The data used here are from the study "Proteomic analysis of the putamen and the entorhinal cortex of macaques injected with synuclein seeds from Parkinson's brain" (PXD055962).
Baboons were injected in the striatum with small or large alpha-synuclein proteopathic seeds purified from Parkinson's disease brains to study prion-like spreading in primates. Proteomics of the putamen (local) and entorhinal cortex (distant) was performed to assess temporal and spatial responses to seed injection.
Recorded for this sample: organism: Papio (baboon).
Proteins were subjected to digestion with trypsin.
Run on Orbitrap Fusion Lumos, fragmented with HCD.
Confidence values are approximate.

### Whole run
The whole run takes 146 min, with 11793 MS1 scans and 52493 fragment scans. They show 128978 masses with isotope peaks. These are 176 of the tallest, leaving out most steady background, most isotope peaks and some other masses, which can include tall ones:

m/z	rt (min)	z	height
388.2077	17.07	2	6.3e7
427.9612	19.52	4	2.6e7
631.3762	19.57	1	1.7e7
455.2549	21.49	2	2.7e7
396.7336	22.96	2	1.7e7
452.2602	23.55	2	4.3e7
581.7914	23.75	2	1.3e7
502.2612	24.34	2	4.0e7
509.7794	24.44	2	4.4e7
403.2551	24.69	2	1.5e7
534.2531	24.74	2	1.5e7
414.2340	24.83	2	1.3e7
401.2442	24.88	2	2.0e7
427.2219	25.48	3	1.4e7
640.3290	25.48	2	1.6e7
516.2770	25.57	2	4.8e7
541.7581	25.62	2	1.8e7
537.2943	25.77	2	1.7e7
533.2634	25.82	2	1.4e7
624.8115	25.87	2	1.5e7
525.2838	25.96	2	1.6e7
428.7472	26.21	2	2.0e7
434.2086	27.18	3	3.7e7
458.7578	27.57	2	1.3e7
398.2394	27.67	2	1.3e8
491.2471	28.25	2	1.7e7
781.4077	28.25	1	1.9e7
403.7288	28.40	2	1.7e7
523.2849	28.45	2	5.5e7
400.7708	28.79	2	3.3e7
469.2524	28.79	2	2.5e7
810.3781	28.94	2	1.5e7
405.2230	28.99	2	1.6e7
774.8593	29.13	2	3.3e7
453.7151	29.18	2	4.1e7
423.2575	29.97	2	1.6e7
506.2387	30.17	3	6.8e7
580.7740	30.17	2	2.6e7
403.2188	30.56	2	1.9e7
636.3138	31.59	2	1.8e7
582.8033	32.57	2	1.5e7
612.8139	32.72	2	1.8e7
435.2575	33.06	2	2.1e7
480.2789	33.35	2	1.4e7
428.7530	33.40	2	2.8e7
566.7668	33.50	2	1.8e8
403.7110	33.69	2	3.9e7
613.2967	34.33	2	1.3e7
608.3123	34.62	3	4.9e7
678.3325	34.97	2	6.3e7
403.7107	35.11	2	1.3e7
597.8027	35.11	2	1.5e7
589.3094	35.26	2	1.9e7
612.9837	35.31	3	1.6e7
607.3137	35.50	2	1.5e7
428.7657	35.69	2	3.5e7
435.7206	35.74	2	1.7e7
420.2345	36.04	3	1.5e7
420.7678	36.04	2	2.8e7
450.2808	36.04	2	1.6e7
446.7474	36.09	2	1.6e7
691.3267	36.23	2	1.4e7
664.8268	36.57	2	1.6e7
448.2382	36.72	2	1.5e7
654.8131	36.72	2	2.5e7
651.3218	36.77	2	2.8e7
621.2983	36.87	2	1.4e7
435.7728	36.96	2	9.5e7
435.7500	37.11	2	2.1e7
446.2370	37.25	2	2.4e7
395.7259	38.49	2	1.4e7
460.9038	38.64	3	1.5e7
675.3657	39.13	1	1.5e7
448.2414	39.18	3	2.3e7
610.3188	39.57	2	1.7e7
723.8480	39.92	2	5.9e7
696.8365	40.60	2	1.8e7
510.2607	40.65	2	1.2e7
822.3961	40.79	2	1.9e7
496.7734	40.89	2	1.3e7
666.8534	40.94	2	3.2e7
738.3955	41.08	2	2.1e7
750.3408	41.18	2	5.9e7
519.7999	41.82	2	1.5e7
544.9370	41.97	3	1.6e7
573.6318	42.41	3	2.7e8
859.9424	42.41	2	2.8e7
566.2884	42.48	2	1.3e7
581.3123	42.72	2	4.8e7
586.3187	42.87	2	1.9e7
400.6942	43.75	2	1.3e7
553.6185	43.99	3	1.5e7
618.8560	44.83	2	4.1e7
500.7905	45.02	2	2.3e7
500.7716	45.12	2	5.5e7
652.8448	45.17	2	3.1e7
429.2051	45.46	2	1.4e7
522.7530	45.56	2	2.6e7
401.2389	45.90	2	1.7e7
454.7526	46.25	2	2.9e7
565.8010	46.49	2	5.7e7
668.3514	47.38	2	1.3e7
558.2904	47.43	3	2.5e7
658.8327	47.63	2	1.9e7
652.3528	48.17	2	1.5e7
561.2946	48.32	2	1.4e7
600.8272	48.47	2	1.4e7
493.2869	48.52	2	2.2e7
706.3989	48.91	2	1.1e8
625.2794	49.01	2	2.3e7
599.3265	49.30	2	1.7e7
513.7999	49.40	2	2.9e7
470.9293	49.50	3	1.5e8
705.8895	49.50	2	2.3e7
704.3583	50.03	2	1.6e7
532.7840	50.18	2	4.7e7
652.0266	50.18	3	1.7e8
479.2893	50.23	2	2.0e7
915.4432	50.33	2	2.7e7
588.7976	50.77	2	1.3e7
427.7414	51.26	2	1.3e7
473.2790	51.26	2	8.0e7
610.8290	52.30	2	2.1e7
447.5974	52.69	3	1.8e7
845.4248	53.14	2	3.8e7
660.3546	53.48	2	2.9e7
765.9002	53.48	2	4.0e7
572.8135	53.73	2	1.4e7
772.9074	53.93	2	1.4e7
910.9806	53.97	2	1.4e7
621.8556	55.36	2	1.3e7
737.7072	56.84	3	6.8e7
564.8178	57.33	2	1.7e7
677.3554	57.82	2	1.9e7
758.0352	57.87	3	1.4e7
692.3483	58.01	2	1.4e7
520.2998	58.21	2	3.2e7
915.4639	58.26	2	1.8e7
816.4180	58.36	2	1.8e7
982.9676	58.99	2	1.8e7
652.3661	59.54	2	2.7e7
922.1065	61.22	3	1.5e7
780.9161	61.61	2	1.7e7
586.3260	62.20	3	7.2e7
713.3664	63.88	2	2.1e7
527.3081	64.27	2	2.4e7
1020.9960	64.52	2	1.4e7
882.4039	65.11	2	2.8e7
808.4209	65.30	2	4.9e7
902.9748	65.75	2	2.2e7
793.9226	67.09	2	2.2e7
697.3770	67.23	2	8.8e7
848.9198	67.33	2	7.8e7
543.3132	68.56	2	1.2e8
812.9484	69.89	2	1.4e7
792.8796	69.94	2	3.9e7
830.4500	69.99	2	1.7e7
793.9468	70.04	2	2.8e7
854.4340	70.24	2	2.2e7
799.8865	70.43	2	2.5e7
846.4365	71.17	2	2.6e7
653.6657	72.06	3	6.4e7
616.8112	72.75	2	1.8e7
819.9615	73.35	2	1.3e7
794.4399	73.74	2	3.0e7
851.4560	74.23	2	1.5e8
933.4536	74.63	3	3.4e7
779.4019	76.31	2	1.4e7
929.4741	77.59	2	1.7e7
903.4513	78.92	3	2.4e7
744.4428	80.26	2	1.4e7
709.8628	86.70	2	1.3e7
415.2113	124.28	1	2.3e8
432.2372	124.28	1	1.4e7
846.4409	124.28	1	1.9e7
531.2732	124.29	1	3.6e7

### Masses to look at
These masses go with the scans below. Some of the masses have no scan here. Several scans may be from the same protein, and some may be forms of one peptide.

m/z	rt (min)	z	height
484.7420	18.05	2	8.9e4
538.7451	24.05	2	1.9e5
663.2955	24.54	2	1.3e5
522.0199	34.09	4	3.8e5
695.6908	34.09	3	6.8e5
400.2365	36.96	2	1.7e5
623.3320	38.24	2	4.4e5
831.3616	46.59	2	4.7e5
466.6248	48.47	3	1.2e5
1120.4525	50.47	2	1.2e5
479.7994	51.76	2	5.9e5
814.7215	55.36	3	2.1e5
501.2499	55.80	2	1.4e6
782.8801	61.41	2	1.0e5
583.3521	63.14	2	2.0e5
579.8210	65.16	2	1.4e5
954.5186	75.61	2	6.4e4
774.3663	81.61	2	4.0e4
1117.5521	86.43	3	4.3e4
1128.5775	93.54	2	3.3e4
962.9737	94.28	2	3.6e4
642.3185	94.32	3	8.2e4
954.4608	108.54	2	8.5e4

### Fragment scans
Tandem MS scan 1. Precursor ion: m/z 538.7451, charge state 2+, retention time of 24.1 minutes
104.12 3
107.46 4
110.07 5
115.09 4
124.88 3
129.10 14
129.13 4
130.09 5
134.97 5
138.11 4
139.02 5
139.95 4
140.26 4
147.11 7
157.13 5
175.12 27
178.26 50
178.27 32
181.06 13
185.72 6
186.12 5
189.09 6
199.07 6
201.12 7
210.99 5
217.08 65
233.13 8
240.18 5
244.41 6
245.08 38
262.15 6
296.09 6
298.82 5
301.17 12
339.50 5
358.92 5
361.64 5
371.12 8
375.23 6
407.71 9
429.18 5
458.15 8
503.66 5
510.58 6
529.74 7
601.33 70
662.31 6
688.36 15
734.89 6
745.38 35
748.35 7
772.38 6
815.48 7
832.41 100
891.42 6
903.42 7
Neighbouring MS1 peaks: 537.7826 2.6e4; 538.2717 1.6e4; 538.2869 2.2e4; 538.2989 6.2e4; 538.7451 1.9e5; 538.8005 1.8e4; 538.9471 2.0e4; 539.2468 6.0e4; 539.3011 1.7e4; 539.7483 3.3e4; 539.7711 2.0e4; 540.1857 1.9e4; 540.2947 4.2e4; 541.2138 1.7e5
Annotation:
y8 832.41
y5 601.33
a2 217.08
b2 245.08
y7 745.38
y1 175.12
y6 688.36
y5^2 301.17
y8-H2O^2 407.71
b4-H2O 371.12
b5-H2O 458.15
internal SI 201.12
parent-H2O^2 529.74
y3 375.23
Best hit: DESGSPESIR, probability 99%
From: Ribosomal protein S6 kinase (RPS6KA2, A0A2I3LMZ3, Papio anubis)

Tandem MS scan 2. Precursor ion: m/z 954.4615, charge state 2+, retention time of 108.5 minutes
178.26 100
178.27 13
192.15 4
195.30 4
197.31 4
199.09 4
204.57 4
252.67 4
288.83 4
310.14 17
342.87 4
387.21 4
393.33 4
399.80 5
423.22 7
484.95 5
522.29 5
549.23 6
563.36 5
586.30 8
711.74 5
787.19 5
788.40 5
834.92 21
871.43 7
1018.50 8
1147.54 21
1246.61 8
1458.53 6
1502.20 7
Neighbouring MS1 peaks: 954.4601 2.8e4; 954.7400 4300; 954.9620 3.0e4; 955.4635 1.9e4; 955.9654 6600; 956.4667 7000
Annotation:
y9 1147.54
y14^2 834.92
internal PPD 310.14
y10 1246.61
y4 586.30
y8 1018.50
internal PPDL 423.22
y7 871.43
b5 549.23
internal PPDLV 522.29
Best hit: (-17.03)-QQPPDLVEFAVDYFTR, probability 90%
From: cAMP-dependent protein kinase type II-alpha regulatory subunit (PRKAR2A, A0A096N538, Papio anubis)

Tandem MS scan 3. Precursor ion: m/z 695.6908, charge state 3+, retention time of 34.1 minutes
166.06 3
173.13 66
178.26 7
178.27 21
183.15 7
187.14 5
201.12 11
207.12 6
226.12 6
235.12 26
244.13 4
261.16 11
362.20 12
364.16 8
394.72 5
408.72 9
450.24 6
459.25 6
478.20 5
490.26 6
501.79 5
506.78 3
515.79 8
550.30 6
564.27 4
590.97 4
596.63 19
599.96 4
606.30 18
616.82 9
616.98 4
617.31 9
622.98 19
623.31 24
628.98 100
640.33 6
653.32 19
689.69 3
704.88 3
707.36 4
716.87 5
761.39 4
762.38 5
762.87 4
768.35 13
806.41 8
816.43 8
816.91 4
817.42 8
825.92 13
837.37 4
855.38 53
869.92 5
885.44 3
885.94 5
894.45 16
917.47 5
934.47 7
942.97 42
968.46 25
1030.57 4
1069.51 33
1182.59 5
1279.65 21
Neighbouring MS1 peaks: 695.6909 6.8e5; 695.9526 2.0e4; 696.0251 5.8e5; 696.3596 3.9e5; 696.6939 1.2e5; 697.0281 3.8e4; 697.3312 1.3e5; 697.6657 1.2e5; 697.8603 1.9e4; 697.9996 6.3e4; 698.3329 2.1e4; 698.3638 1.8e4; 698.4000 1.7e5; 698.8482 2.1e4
Annotation:
y16^3 628.98
a2 173.13
y7 855.38
y16^2 942.97
y9 1069.51
internal PH 235.12
y8 968.46
y11 1279.65
y5 653.32
y15^3 596.63
internal PHENK 606.30
y15^2 894.45
y6 768.35
y14^2 825.92
y3 362.20
y2 261.16
b2 201.12
internal PHE 364.16
b7 806.41
y14-H2O^2 iso1 817.42
y16-NH3^2 934.47
y4 490.26
internal PH-CO 207.12
b10-H2O^2 550.30
y11^2 640.33
y10 1182.59
internal PHEN 478.20
b13^2 716.87
y15-NH3^2 885.94
y14-H2O^2 816.91
y2-NH3 244.13
y13^2 761.39
b5 564.27
y7-H2O 837.37
parent-H2O^3 689.69
Best hit: SLPHENKPLTLSDYQTNK, probability 99%
From: Cystatin-B (A0A096NIL5, Papio anubis)

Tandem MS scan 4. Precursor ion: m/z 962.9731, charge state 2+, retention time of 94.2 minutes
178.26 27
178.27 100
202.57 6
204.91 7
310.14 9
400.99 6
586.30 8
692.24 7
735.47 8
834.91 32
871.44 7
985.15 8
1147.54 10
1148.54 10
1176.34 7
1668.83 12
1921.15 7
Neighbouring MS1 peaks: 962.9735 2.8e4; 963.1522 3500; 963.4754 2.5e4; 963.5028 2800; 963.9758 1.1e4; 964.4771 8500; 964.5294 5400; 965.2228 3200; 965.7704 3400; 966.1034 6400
Relative to scan 2, the neutral mass is about 17.02 Da heavier. Recurring here: that scan's y4, y7, y9 and y14^2.
Annotation:
y14^2 834.91
y14 1668.83
y9 iso1 1148.54
y9 1147.54
internal PPD 310.14
y4 586.30
y7 871.44
Best hit: QQPPDLVEFAVDYFTR, probability 90%
From: cAMP-dependent protein kinase type II-alpha regulatory subunit (PRKAR2A, A0A096N538, Papio anubis)

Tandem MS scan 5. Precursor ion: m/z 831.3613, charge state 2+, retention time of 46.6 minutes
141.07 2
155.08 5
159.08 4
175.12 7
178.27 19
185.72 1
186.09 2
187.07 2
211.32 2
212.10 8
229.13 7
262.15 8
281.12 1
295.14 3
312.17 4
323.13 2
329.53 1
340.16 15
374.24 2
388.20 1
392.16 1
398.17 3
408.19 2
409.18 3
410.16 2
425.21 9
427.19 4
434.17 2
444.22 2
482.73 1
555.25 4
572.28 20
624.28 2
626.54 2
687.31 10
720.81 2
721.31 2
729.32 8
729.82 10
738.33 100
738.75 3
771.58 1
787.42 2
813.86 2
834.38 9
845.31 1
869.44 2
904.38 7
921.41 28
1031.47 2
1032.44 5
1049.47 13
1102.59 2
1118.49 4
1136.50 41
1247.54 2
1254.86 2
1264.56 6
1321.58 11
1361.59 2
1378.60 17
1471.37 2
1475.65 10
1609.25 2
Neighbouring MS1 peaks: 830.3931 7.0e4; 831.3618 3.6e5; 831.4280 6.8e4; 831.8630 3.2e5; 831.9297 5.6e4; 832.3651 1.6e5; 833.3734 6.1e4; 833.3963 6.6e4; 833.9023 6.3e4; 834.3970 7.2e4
Annotation:
y13^2 738.33
y9 1136.50
y7 921.41
y4 572.28
y12 1378.60
internal PGGQ 340.16
y8 1049.47
y11 1321.58
y13 1475.65
y13-NH3^2 729.82
y5 687.31
y6 834.38
y3 425.21
internal PGG 212.10
y13-H2O^2 729.32
y2 262.15
y7-NH3 904.38
y1 175.12
y10 1264.56
internal PG 155.08
y8-NH3 1032.44
y4-NH3 555.25
internal PGGQS 427.19
a2 159.08
y9-H2O 1118.49
b5 398.17
internal GQ 186.09
b4-H2O 323.13
b2 187.07
y3-NH3 408.19
Best hit: GEPGGQSQSFDFYSR, probability 99%
From: Phenazine biosynthesis-like domain-containing protein (PBLD, A0A096P534, Papio anubis)

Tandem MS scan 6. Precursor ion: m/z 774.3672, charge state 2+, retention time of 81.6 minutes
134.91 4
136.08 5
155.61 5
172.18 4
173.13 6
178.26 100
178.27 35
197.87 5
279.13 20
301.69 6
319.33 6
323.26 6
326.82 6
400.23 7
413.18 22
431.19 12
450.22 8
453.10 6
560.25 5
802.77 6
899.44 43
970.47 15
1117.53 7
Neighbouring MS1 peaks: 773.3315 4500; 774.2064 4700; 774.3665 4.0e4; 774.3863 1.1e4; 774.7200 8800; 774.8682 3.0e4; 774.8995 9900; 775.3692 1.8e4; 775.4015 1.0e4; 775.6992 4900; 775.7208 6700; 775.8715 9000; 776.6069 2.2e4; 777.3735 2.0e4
Annotation:
y7 899.44
b4-H2O 413.18
y8 970.47
b4 431.19
y7^2 450.22
y9 1117.53
y3 400.23
b5-H2O 560.25
Best hit: (-17.03)-QAFTFAPESWPQR, probability 90%
From: Reticulon (RTN3, A0A2I3LIZ9, Papio anubis)

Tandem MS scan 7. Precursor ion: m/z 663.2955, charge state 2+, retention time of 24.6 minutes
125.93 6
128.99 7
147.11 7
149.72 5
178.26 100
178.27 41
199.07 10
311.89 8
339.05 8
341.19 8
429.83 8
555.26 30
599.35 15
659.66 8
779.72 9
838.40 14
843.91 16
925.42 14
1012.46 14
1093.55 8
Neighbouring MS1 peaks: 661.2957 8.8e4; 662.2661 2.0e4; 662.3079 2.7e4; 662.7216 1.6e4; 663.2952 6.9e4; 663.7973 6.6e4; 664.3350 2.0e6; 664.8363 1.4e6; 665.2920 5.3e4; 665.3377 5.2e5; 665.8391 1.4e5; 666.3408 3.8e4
Annotation:
y10^2 555.26
y7 838.40
y9 1012.46
y8 925.42
b2-H2O 199.07
y1 147.11
Best hit: ESPSSTESSTWK, probability 90%
From: CRACD like (CRACDL, A0A8I5MZT9, Papio anubis)

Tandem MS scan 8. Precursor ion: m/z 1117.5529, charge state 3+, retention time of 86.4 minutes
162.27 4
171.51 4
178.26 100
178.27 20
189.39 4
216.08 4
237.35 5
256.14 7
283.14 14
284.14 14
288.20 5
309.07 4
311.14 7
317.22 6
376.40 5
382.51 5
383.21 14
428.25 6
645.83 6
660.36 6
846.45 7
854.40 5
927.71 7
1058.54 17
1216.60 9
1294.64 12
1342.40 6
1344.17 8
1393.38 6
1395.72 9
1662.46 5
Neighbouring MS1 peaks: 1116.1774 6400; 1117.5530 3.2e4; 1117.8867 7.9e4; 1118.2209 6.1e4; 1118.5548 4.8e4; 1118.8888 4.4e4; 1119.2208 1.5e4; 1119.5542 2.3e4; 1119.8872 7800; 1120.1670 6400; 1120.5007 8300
Annotation:
y20^2 1058.54
a2 283.14
internal PWV 383.21
y12 1395.72
y7 846.45
b2 311.14
y6 660.36
y3 317.22
y4-NH3 428.25
Best hit: YFAPWVGVAEDPVTGSAHAVLSSYWSQQLGK, probability 60%; or other, probability 40%
From: Phenazine biosynthesis-like domain-containing protein (PBLD, A0A096P534, Papio anubis), if the peptide is right

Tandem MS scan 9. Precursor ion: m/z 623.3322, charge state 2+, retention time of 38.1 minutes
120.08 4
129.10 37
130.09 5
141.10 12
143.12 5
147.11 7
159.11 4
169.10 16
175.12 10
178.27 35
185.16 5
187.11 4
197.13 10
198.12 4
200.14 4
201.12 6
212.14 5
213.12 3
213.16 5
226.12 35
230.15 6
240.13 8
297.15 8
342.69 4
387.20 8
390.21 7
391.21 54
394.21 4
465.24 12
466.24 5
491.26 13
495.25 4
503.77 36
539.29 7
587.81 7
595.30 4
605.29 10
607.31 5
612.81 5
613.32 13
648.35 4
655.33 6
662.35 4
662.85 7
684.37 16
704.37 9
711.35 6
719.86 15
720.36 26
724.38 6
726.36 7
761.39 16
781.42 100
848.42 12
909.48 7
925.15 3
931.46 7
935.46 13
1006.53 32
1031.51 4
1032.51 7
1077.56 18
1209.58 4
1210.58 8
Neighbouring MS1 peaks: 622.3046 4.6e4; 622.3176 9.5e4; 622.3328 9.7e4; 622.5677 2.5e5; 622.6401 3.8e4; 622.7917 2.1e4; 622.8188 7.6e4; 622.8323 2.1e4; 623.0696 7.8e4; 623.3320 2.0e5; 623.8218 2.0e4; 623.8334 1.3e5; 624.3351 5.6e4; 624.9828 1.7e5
Annotation:
y7 781.42
y7^2 391.21
y9^2 503.77
internal PQ 226.12
y9 1006.53
y10 1077.56
b2 169.10
y6 684.37
a2 141.10
b5 465.24
y1 175.12
internal APQ 297.15
b3 240.13
y3 387.20
y8 909.48
y11^2 587.81
y10^2 539.29
internal SI 201.12
a3 212.14
internal PPSIPD 607.31
y9-NH3^2 495.25
internal PAPQ 394.21
y6^2 342.69
internal PQ-CO 198.12
Best hit: APAPQPPSIPDR, probability 99%
From: Synaptopodin (SYNPO, A0A096N5T1, Papio anubis)
Further peaks fit a co-eluting peptide: KTPVKEPNSENVDISSGGGVTGWK (4+), giving y1 147.11, b2 230.15, y3 390.21, y4 491.26, y7 704.37, y8 761.39, y9 848.42, y10 935.46

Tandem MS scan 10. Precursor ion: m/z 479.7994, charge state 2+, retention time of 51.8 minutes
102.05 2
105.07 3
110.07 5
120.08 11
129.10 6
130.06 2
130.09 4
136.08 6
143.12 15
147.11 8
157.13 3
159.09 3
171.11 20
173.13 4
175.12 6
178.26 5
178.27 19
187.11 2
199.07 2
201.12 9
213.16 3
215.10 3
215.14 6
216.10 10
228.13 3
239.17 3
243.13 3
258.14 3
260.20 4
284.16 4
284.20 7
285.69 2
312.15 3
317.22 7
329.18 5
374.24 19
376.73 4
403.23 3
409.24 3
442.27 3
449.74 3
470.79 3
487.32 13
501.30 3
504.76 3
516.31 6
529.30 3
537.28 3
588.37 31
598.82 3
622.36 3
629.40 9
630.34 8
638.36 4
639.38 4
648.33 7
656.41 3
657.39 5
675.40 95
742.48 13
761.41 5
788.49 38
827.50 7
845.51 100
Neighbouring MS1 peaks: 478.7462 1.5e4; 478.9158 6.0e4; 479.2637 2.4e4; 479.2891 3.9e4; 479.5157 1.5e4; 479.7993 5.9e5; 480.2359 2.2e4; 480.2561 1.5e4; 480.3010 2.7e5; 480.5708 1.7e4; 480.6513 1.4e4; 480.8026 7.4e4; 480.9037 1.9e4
Annotation:
y9 845.51
y7 675.40
y8 788.49
y6 588.37
b2 171.11
y4 374.24
a2 143.12
y5 487.32
internal LS 201.12
y1 147.11
y9-H2O 827.50
y3 317.22
b3 284.20
internal TL 215.14
y1-H2O 129.10
internal TLGG 329.18
y7-H2O 657.39
y1-NH3 130.09
y2 260.20
internal LS-CO 173.13
internal GLS 258.14
parent-H2O^2 470.79
internal LGG 228.13
y6-H2O^2 285.69
Best hit: LGLSTLGGLK, probability 99%
From: TPD52 like 2 (TPD52L2, A0A8I5NU52, Papio anubis)

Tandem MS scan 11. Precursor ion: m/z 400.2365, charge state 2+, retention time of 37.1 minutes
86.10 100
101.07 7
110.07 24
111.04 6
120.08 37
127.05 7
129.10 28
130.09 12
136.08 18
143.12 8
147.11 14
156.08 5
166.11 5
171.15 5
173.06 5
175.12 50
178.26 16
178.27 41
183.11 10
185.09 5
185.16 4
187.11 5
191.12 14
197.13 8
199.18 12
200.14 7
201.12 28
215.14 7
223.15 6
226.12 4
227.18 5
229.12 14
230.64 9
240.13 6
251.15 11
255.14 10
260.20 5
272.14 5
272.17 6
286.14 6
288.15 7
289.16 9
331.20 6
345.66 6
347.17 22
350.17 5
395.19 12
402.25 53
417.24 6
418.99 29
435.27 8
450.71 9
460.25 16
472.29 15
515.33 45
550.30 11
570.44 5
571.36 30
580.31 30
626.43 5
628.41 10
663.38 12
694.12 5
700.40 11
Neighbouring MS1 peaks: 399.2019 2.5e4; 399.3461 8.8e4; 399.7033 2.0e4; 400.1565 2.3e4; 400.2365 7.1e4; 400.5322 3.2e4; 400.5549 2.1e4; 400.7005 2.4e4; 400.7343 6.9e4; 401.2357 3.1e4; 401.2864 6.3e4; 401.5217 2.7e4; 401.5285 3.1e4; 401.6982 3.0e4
Annotation:
immonium L/I 86.10
y1 175.12
y5 571.36
a2 201.12
y4 472.29
b2 229.12
y6 700.40
y2-NH3 255.14
y2 272.17
Best hit: VEVSLPR, probability 98%
From: Serpin B6 (A0A2I3LI95, Papio anubis)

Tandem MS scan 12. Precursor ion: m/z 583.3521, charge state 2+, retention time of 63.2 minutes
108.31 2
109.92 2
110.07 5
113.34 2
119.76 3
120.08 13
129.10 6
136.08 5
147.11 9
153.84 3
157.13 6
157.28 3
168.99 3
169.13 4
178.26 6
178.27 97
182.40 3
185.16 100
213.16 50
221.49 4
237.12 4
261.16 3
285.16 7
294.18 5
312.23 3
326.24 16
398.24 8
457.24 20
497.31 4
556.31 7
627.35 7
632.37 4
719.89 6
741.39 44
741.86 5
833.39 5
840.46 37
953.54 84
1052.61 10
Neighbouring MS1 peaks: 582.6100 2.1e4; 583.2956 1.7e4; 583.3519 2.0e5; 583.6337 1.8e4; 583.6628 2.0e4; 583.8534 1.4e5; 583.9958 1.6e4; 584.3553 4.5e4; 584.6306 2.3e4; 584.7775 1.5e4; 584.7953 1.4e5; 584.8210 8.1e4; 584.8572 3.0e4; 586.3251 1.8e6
Annotation:
a2 185.16
y8 953.54
b2 213.16
y6 741.39
y7 840.46
y3 457.24
b3 326.24
immonium F 120.08
y9 1052.61
y1 147.11
internal LVNA 398.24
y5 627.35
internal VNA 285.16
y4 556.31
y1-H2O 129.10
immonium Y 136.08
y2 294.18
internal VLV 312.23
Best hit: LVLVNAVYFK, probability 99%
From: Serpin B6 (A0A2I3LI95, Papio anubis)

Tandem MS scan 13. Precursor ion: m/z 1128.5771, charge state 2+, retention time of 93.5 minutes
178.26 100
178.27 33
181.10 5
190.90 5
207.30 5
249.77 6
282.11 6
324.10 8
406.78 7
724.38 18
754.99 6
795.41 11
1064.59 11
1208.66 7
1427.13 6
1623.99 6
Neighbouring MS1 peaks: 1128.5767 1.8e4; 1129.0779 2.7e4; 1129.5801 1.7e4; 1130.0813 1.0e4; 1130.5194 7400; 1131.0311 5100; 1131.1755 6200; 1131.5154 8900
Annotation:
y5 724.38
y9 1064.59
y6 795.41
b2 324.10
Best hit: YC(+57.02)IGLNETQLGIVAPFWFK, probability 60%; or other, probability 40%
From: Enoyl-CoA delta isomerase 1, mitochondrial (ECI1, A0A8I5N556, Papio anubis), if the peptide is right

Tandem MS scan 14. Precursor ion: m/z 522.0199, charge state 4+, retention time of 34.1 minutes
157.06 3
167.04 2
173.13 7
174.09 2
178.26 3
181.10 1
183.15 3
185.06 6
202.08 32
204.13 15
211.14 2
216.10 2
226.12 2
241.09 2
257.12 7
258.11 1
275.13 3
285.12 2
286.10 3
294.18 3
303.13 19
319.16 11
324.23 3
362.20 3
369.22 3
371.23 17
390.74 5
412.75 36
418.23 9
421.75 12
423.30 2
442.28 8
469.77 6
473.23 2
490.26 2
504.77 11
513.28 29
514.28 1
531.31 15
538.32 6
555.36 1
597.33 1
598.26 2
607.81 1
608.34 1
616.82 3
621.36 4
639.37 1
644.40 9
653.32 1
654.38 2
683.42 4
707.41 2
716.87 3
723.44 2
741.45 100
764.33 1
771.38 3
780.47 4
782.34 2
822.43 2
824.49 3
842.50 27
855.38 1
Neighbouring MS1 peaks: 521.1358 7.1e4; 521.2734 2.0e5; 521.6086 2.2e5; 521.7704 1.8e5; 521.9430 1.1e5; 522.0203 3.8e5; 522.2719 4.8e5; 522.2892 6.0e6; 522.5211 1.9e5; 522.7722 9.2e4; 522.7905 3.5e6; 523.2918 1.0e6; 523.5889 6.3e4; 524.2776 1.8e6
Same neutral mass as scan 3, at another charge and at about the same time. Shared peaks include that scan's b13^2, y3, y4, y5 and y7.
Annotation:
a2 173.13
y3 362.20
b13^2 716.87
y4 490.26
y4-NH3 473.23
y5 653.32
y7 855.38
Best hit: SLPHENKPLTLSDYQTNK, probability 60%; or other, probability 40%
From: Cystatin-B (A0A096NIL5, Papio anubis), if the peptide is right
Further peaks fit a co-eluting peptide: SNTPILVDGK (2+), giving b2 202.08, y2 204.13, b3 303.13, y3 319.16, y4 418.23, y5 531.31, y6 644.40, y7 741.45, y8 842.50

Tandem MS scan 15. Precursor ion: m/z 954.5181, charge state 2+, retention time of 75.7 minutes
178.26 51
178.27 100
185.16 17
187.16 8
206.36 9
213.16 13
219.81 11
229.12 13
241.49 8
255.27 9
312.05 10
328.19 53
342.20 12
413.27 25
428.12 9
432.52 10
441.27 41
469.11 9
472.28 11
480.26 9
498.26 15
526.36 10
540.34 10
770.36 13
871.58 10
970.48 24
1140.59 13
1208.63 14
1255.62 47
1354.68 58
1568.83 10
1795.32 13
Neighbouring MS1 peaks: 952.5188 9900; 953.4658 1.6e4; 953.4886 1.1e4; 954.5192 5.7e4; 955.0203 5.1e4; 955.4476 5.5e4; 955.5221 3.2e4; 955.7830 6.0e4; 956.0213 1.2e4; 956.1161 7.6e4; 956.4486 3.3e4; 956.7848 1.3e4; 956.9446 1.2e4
Annotation: none
Best hit: not identified

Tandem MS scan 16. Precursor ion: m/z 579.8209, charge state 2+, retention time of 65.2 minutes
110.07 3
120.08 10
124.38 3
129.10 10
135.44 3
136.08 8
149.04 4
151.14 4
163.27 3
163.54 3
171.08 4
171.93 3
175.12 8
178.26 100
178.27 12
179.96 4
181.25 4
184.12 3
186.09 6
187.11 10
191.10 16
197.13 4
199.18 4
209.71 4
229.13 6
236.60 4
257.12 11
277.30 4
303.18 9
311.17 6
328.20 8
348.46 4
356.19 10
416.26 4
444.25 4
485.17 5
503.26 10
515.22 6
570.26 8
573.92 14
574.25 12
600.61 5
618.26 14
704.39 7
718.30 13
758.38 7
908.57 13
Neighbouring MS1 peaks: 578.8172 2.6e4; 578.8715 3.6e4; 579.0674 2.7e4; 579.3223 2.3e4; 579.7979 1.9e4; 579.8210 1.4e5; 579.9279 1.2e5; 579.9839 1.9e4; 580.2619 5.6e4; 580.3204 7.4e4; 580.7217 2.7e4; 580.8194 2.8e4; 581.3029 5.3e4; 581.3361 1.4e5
Annotation:
y2 191.10
b4 257.12
b5 356.19
a5 328.20
y7 704.39
a4 229.13
b3 186.09
y5-H2O 444.25
Best hit: GGAAVVLEGTLTA, probability 90%
From: Phenazine biosynthesis-like domain-containing protein (PBLD, A0A096P534, Papio anubis)

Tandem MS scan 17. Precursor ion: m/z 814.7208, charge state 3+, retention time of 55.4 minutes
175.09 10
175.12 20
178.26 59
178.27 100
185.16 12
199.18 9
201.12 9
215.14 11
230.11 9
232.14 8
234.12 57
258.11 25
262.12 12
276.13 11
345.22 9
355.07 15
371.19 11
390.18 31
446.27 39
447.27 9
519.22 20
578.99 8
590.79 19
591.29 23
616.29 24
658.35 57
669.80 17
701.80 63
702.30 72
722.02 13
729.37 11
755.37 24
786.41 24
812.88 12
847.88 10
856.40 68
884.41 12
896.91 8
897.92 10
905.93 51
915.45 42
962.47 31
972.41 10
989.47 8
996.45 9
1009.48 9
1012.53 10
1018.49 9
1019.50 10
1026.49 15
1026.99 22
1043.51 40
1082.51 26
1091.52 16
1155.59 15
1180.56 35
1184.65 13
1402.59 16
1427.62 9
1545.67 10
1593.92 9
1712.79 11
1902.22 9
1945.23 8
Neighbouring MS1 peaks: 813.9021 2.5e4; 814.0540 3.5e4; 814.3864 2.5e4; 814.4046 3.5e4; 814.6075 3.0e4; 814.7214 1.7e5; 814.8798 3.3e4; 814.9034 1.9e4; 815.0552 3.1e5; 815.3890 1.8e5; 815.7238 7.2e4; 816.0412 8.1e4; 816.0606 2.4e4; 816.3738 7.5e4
Annotation:
y15^2 856.40
a2 234.12
y6 658.35
y16^2 905.93
y8 915.45
y9 1043.51
y4 446.27
y10 1180.56
y17^2 962.47
b3 390.18
y19-NH3^2 1082.51
internal QE 258.11
y7 786.41
y13^2 755.37
y10^2 iso1 591.29
y18^2 1026.99
y1 175.12
b4 519.22
y10^2 590.79
y9-NH3 1026.49
b2 262.12
y14^2 812.88
internal QEL 371.19
internal FQ 276.13
internal TL 215.14
y15-NH3^2 847.88
y3 345.22
y18-NH3^2 1018.49
internal QE-CO 230.11
y2 232.14
Best hit: NFQELVSDSELHQEQPDTLGR, probability 99%
From: Reticulon (RTN3, A0A2I3LIZ9, Papio anubis)

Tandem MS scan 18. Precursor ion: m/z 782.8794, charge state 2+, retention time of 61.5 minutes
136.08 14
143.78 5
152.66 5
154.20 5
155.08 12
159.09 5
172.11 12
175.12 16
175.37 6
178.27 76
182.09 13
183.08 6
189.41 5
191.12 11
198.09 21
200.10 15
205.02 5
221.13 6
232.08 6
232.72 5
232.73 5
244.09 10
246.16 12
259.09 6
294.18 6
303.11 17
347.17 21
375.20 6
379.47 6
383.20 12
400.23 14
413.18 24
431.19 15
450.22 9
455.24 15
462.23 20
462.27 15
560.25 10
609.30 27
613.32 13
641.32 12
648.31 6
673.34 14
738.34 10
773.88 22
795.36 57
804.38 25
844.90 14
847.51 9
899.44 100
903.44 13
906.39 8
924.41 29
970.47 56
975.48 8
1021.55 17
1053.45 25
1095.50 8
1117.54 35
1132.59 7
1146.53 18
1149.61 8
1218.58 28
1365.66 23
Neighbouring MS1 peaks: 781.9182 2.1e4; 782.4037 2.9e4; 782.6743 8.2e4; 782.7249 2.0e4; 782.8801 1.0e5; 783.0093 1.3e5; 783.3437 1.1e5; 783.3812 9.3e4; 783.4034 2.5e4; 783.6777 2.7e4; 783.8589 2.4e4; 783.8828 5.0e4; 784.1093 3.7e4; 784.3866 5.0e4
Relative to scan 6, the neutral mass is about 17.02 Da heavier. The peaks in common include scan 6's y3, y7, y7^2, y8 and y9.
Annotation:
y7 899.44
y8 970.47
y9 1117.54
y10 1218.58
y11 1365.66
parent-H2O^2 773.88
b3 347.17
y1 175.12
b4-NH3 431.19
b2 200.10
y3 400.23
y5 673.34
b2-H2O 182.09
a2 172.11
y3-NH3 383.20
y7^2 450.22
b2-NH3 183.08
b6-H2O 648.31
immonium W 159.09
Best hit: QAFTFAPESWPQR, probability 99%
From: Reticulon (RTN3, A0A2I3LIZ9, Papio anubis)
Further peaks fit a co-eluting peptide: AFVHWYVGEGM(+15.99)EEGEFSEAR (3+), giving y2 246.16, y3 375.20, b4 455.24, y4 462.23, y5 609.30, b5 641.32, y6 738.34, y7 795.36, b6 804.38, b7 903.44, y8 924.41, y9 1053.45, b10 1146.53

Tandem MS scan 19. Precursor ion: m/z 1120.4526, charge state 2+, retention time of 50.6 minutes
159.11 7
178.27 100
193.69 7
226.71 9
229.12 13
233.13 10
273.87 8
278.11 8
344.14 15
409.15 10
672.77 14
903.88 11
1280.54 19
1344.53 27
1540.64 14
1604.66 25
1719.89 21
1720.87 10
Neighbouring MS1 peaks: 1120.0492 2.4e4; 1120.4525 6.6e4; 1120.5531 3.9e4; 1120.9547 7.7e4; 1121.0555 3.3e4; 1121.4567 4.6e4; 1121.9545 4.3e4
Annotation:
y12 1344.53
y14 1604.66
y12-CH4SO 1280.54
b3 344.14
y12^2 672.77
y14-CH4SO 1540.64
b2 229.12
internal GYG 278.11
Best hit: VEDYEPYPDEGM(+15.99)GYGDYPK, probability 60%; or other, probability 40%
From: NADH dehydrogenase [ubiquinone] 1 beta subcomplex subunit 8, mitochondrial (A0A8I5NAR1, Papio anubis), if the peptide is right

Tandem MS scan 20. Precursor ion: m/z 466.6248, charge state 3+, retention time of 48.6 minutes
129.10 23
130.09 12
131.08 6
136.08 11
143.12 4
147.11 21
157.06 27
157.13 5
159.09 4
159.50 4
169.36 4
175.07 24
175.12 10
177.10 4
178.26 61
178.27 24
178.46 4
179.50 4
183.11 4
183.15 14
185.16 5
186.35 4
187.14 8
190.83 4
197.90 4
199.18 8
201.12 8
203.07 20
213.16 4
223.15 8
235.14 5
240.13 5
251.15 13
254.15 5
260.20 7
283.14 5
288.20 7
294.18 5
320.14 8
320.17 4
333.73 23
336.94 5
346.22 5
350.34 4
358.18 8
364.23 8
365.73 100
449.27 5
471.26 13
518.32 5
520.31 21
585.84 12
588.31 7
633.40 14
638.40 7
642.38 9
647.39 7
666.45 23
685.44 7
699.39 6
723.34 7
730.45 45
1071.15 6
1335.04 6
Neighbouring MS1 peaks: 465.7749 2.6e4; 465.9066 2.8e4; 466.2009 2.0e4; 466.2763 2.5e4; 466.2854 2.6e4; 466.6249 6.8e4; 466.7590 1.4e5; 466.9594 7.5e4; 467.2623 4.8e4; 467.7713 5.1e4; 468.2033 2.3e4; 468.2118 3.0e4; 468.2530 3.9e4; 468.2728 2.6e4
Annotation:
y1-H2O 129.10
y1 147.11
b2 251.15
y1-NH3 130.09
a2 223.15
b3 364.23
b6 647.39
y2 260.20
y6 638.40
b8^2 449.27
b3-H2O 346.22
Best hit: HLLPSVIHAAVLK, probability 90%
From: Rab3 GTPase-activating protein catalytic subunit (RAB3GAP1, A0A2I3LSE5, Papio anubis)

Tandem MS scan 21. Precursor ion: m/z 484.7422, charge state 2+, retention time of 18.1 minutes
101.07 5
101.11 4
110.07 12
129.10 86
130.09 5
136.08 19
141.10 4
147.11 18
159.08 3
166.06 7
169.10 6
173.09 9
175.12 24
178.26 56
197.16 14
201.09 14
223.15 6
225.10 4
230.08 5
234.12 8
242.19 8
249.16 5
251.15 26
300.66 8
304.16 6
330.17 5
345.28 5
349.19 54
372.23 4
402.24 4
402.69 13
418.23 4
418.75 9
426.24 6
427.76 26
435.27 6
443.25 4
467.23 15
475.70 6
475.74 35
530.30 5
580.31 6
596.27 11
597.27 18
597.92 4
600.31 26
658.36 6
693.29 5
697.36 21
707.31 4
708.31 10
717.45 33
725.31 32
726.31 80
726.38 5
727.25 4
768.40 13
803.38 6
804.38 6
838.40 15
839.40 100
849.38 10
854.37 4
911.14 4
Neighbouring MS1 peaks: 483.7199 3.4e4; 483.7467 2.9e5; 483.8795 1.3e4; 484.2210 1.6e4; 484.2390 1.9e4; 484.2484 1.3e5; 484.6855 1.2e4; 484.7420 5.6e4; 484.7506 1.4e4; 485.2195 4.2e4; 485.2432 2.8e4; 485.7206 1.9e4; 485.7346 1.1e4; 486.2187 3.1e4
Annotation:
y7^2 349.19
parent-H2O^2 475.74
y6 600.31
y1 175.12
y7 697.36
b2 201.09
y8 768.40
a2 173.09
y6^2 300.66
y2 304.16
Best hit: AEAPPAGAER, probability 98%
From: CRACD like (CRACDL, A0A8I5MZT9, Papio anubis)
Further peaks fit a co-eluting peptide: KLEEYER (2+), giving b2 242.19, y3 467.23, y4 596.27, y5 725.31, y6 838.40

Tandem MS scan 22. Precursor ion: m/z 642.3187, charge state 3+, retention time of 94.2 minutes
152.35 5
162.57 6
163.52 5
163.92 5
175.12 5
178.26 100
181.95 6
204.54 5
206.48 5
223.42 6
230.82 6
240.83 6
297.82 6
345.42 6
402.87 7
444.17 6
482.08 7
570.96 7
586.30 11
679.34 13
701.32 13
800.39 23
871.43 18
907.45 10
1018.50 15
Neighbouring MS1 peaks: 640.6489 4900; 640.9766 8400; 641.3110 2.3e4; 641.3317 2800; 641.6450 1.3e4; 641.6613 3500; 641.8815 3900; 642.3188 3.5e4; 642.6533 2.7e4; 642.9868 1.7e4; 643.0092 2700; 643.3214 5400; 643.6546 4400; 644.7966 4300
Against scan 2, the neutral mass is about 17.03 Da heavier. Shared peaks include scan 2's y4, y7 and y8.
Annotation:
y6 800.39
y7 871.43
y8 1018.50
y5 701.32
b6 679.34
y4 586.30
b8 907.45
y1 175.12
Best hit: QQPPDLVEFAVDYFTR, probability 90%
From: cAMP-dependent protein kinase type II-alpha regulatory subunit (PRKAR2A, A0A096N538, Papio anubis)

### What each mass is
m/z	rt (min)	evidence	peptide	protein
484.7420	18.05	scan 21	AEAPPAGAER	CRACDL
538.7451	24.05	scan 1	DESGSPESIR	RPS6KA2
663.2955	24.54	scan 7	ESPSSTESSTWK	CRACDL
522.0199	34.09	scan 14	SLPHENKPLTLSDYQTNK (uncertain)	Cystatin-B (A0A096NIL5), if the peptide is right
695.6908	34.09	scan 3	SLPHENKPLTLSDYQTNK	Cystatin-B (A0A096NIL5)
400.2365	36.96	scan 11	VEVSLPR	Serpin B6 (A0A2I3LI95)
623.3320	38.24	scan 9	APAPQPPSIPDR	SYNPO
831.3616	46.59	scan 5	GEPGGQSQSFDFYSR	PBLD
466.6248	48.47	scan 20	HLLPSVIHAAVLK	RAB3GAP1
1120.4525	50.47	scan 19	VEDYEPYPDEGM(+15.99)GYGDYPK (uncertain)	NADH dehydrogenase [ubiquinone] 1 beta subcomplex subunit 8, mitochondrial (A0A8I5NAR1), if the peptide is right
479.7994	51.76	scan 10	LGLSTLGGLK	TPD52L2
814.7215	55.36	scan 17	NFQELVSDSELHQEQPDTLGR	RTN3
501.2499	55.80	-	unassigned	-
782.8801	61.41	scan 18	QAFTFAPESWPQR	RTN3
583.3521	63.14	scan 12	LVLVNAVYFK	Serpin B6 (A0A2I3LI95)
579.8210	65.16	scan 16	GGAAVVLEGTLTA	PBLD
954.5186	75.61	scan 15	unassigned	-
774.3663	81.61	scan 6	(-17.03)-QAFTFAPESWPQR	RTN3
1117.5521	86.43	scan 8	YFAPWVGVAEDPVTGSAHAVLSSYWSQQLGK (uncertain)	PBLD, if the peptide is right
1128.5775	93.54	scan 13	YC(+57.02)IGLNETQLGIVAPFWFK (uncertain)	ECI1, if the peptide is right
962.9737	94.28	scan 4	QQPPDLVEFAVDYFTR	PRKAR2A
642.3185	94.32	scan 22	QQPPDLVEFAVDYFTR	PRKAR2A
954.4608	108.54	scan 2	(-17.03)-QQPPDLVEFAVDYFTR	PRKAR2A

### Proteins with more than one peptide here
- Scans 5 and 16: 2 peptides of Phenazine biosynthesis-like domain-containing protein (PBLD, A0A096P534, Papio anubis). These scans cover residues 202-216 and 276-288 of its 288 residues. Scan 8 may belong here too.
- Scans 6, 17 and 18: 2 peptides of Reticulon (RTN3, A0A2I3LIZ9, Papio anubis). These scans cover residues 554-574 and 774-786 of its 1030 residues.
- Scans 7 and 21: 2 peptides of CRACD like (CRACDL, A0A8I5MZT9, Papio anubis). These scans cover residues 72-83 and 620-629 of its 1032 residues.
- Scans 11 and 12: 2 peptides of Serpin B6 (A0A2I3LI95, Papio anubis). These scans cover residues 180-189 and 286-292 of its 395 residues.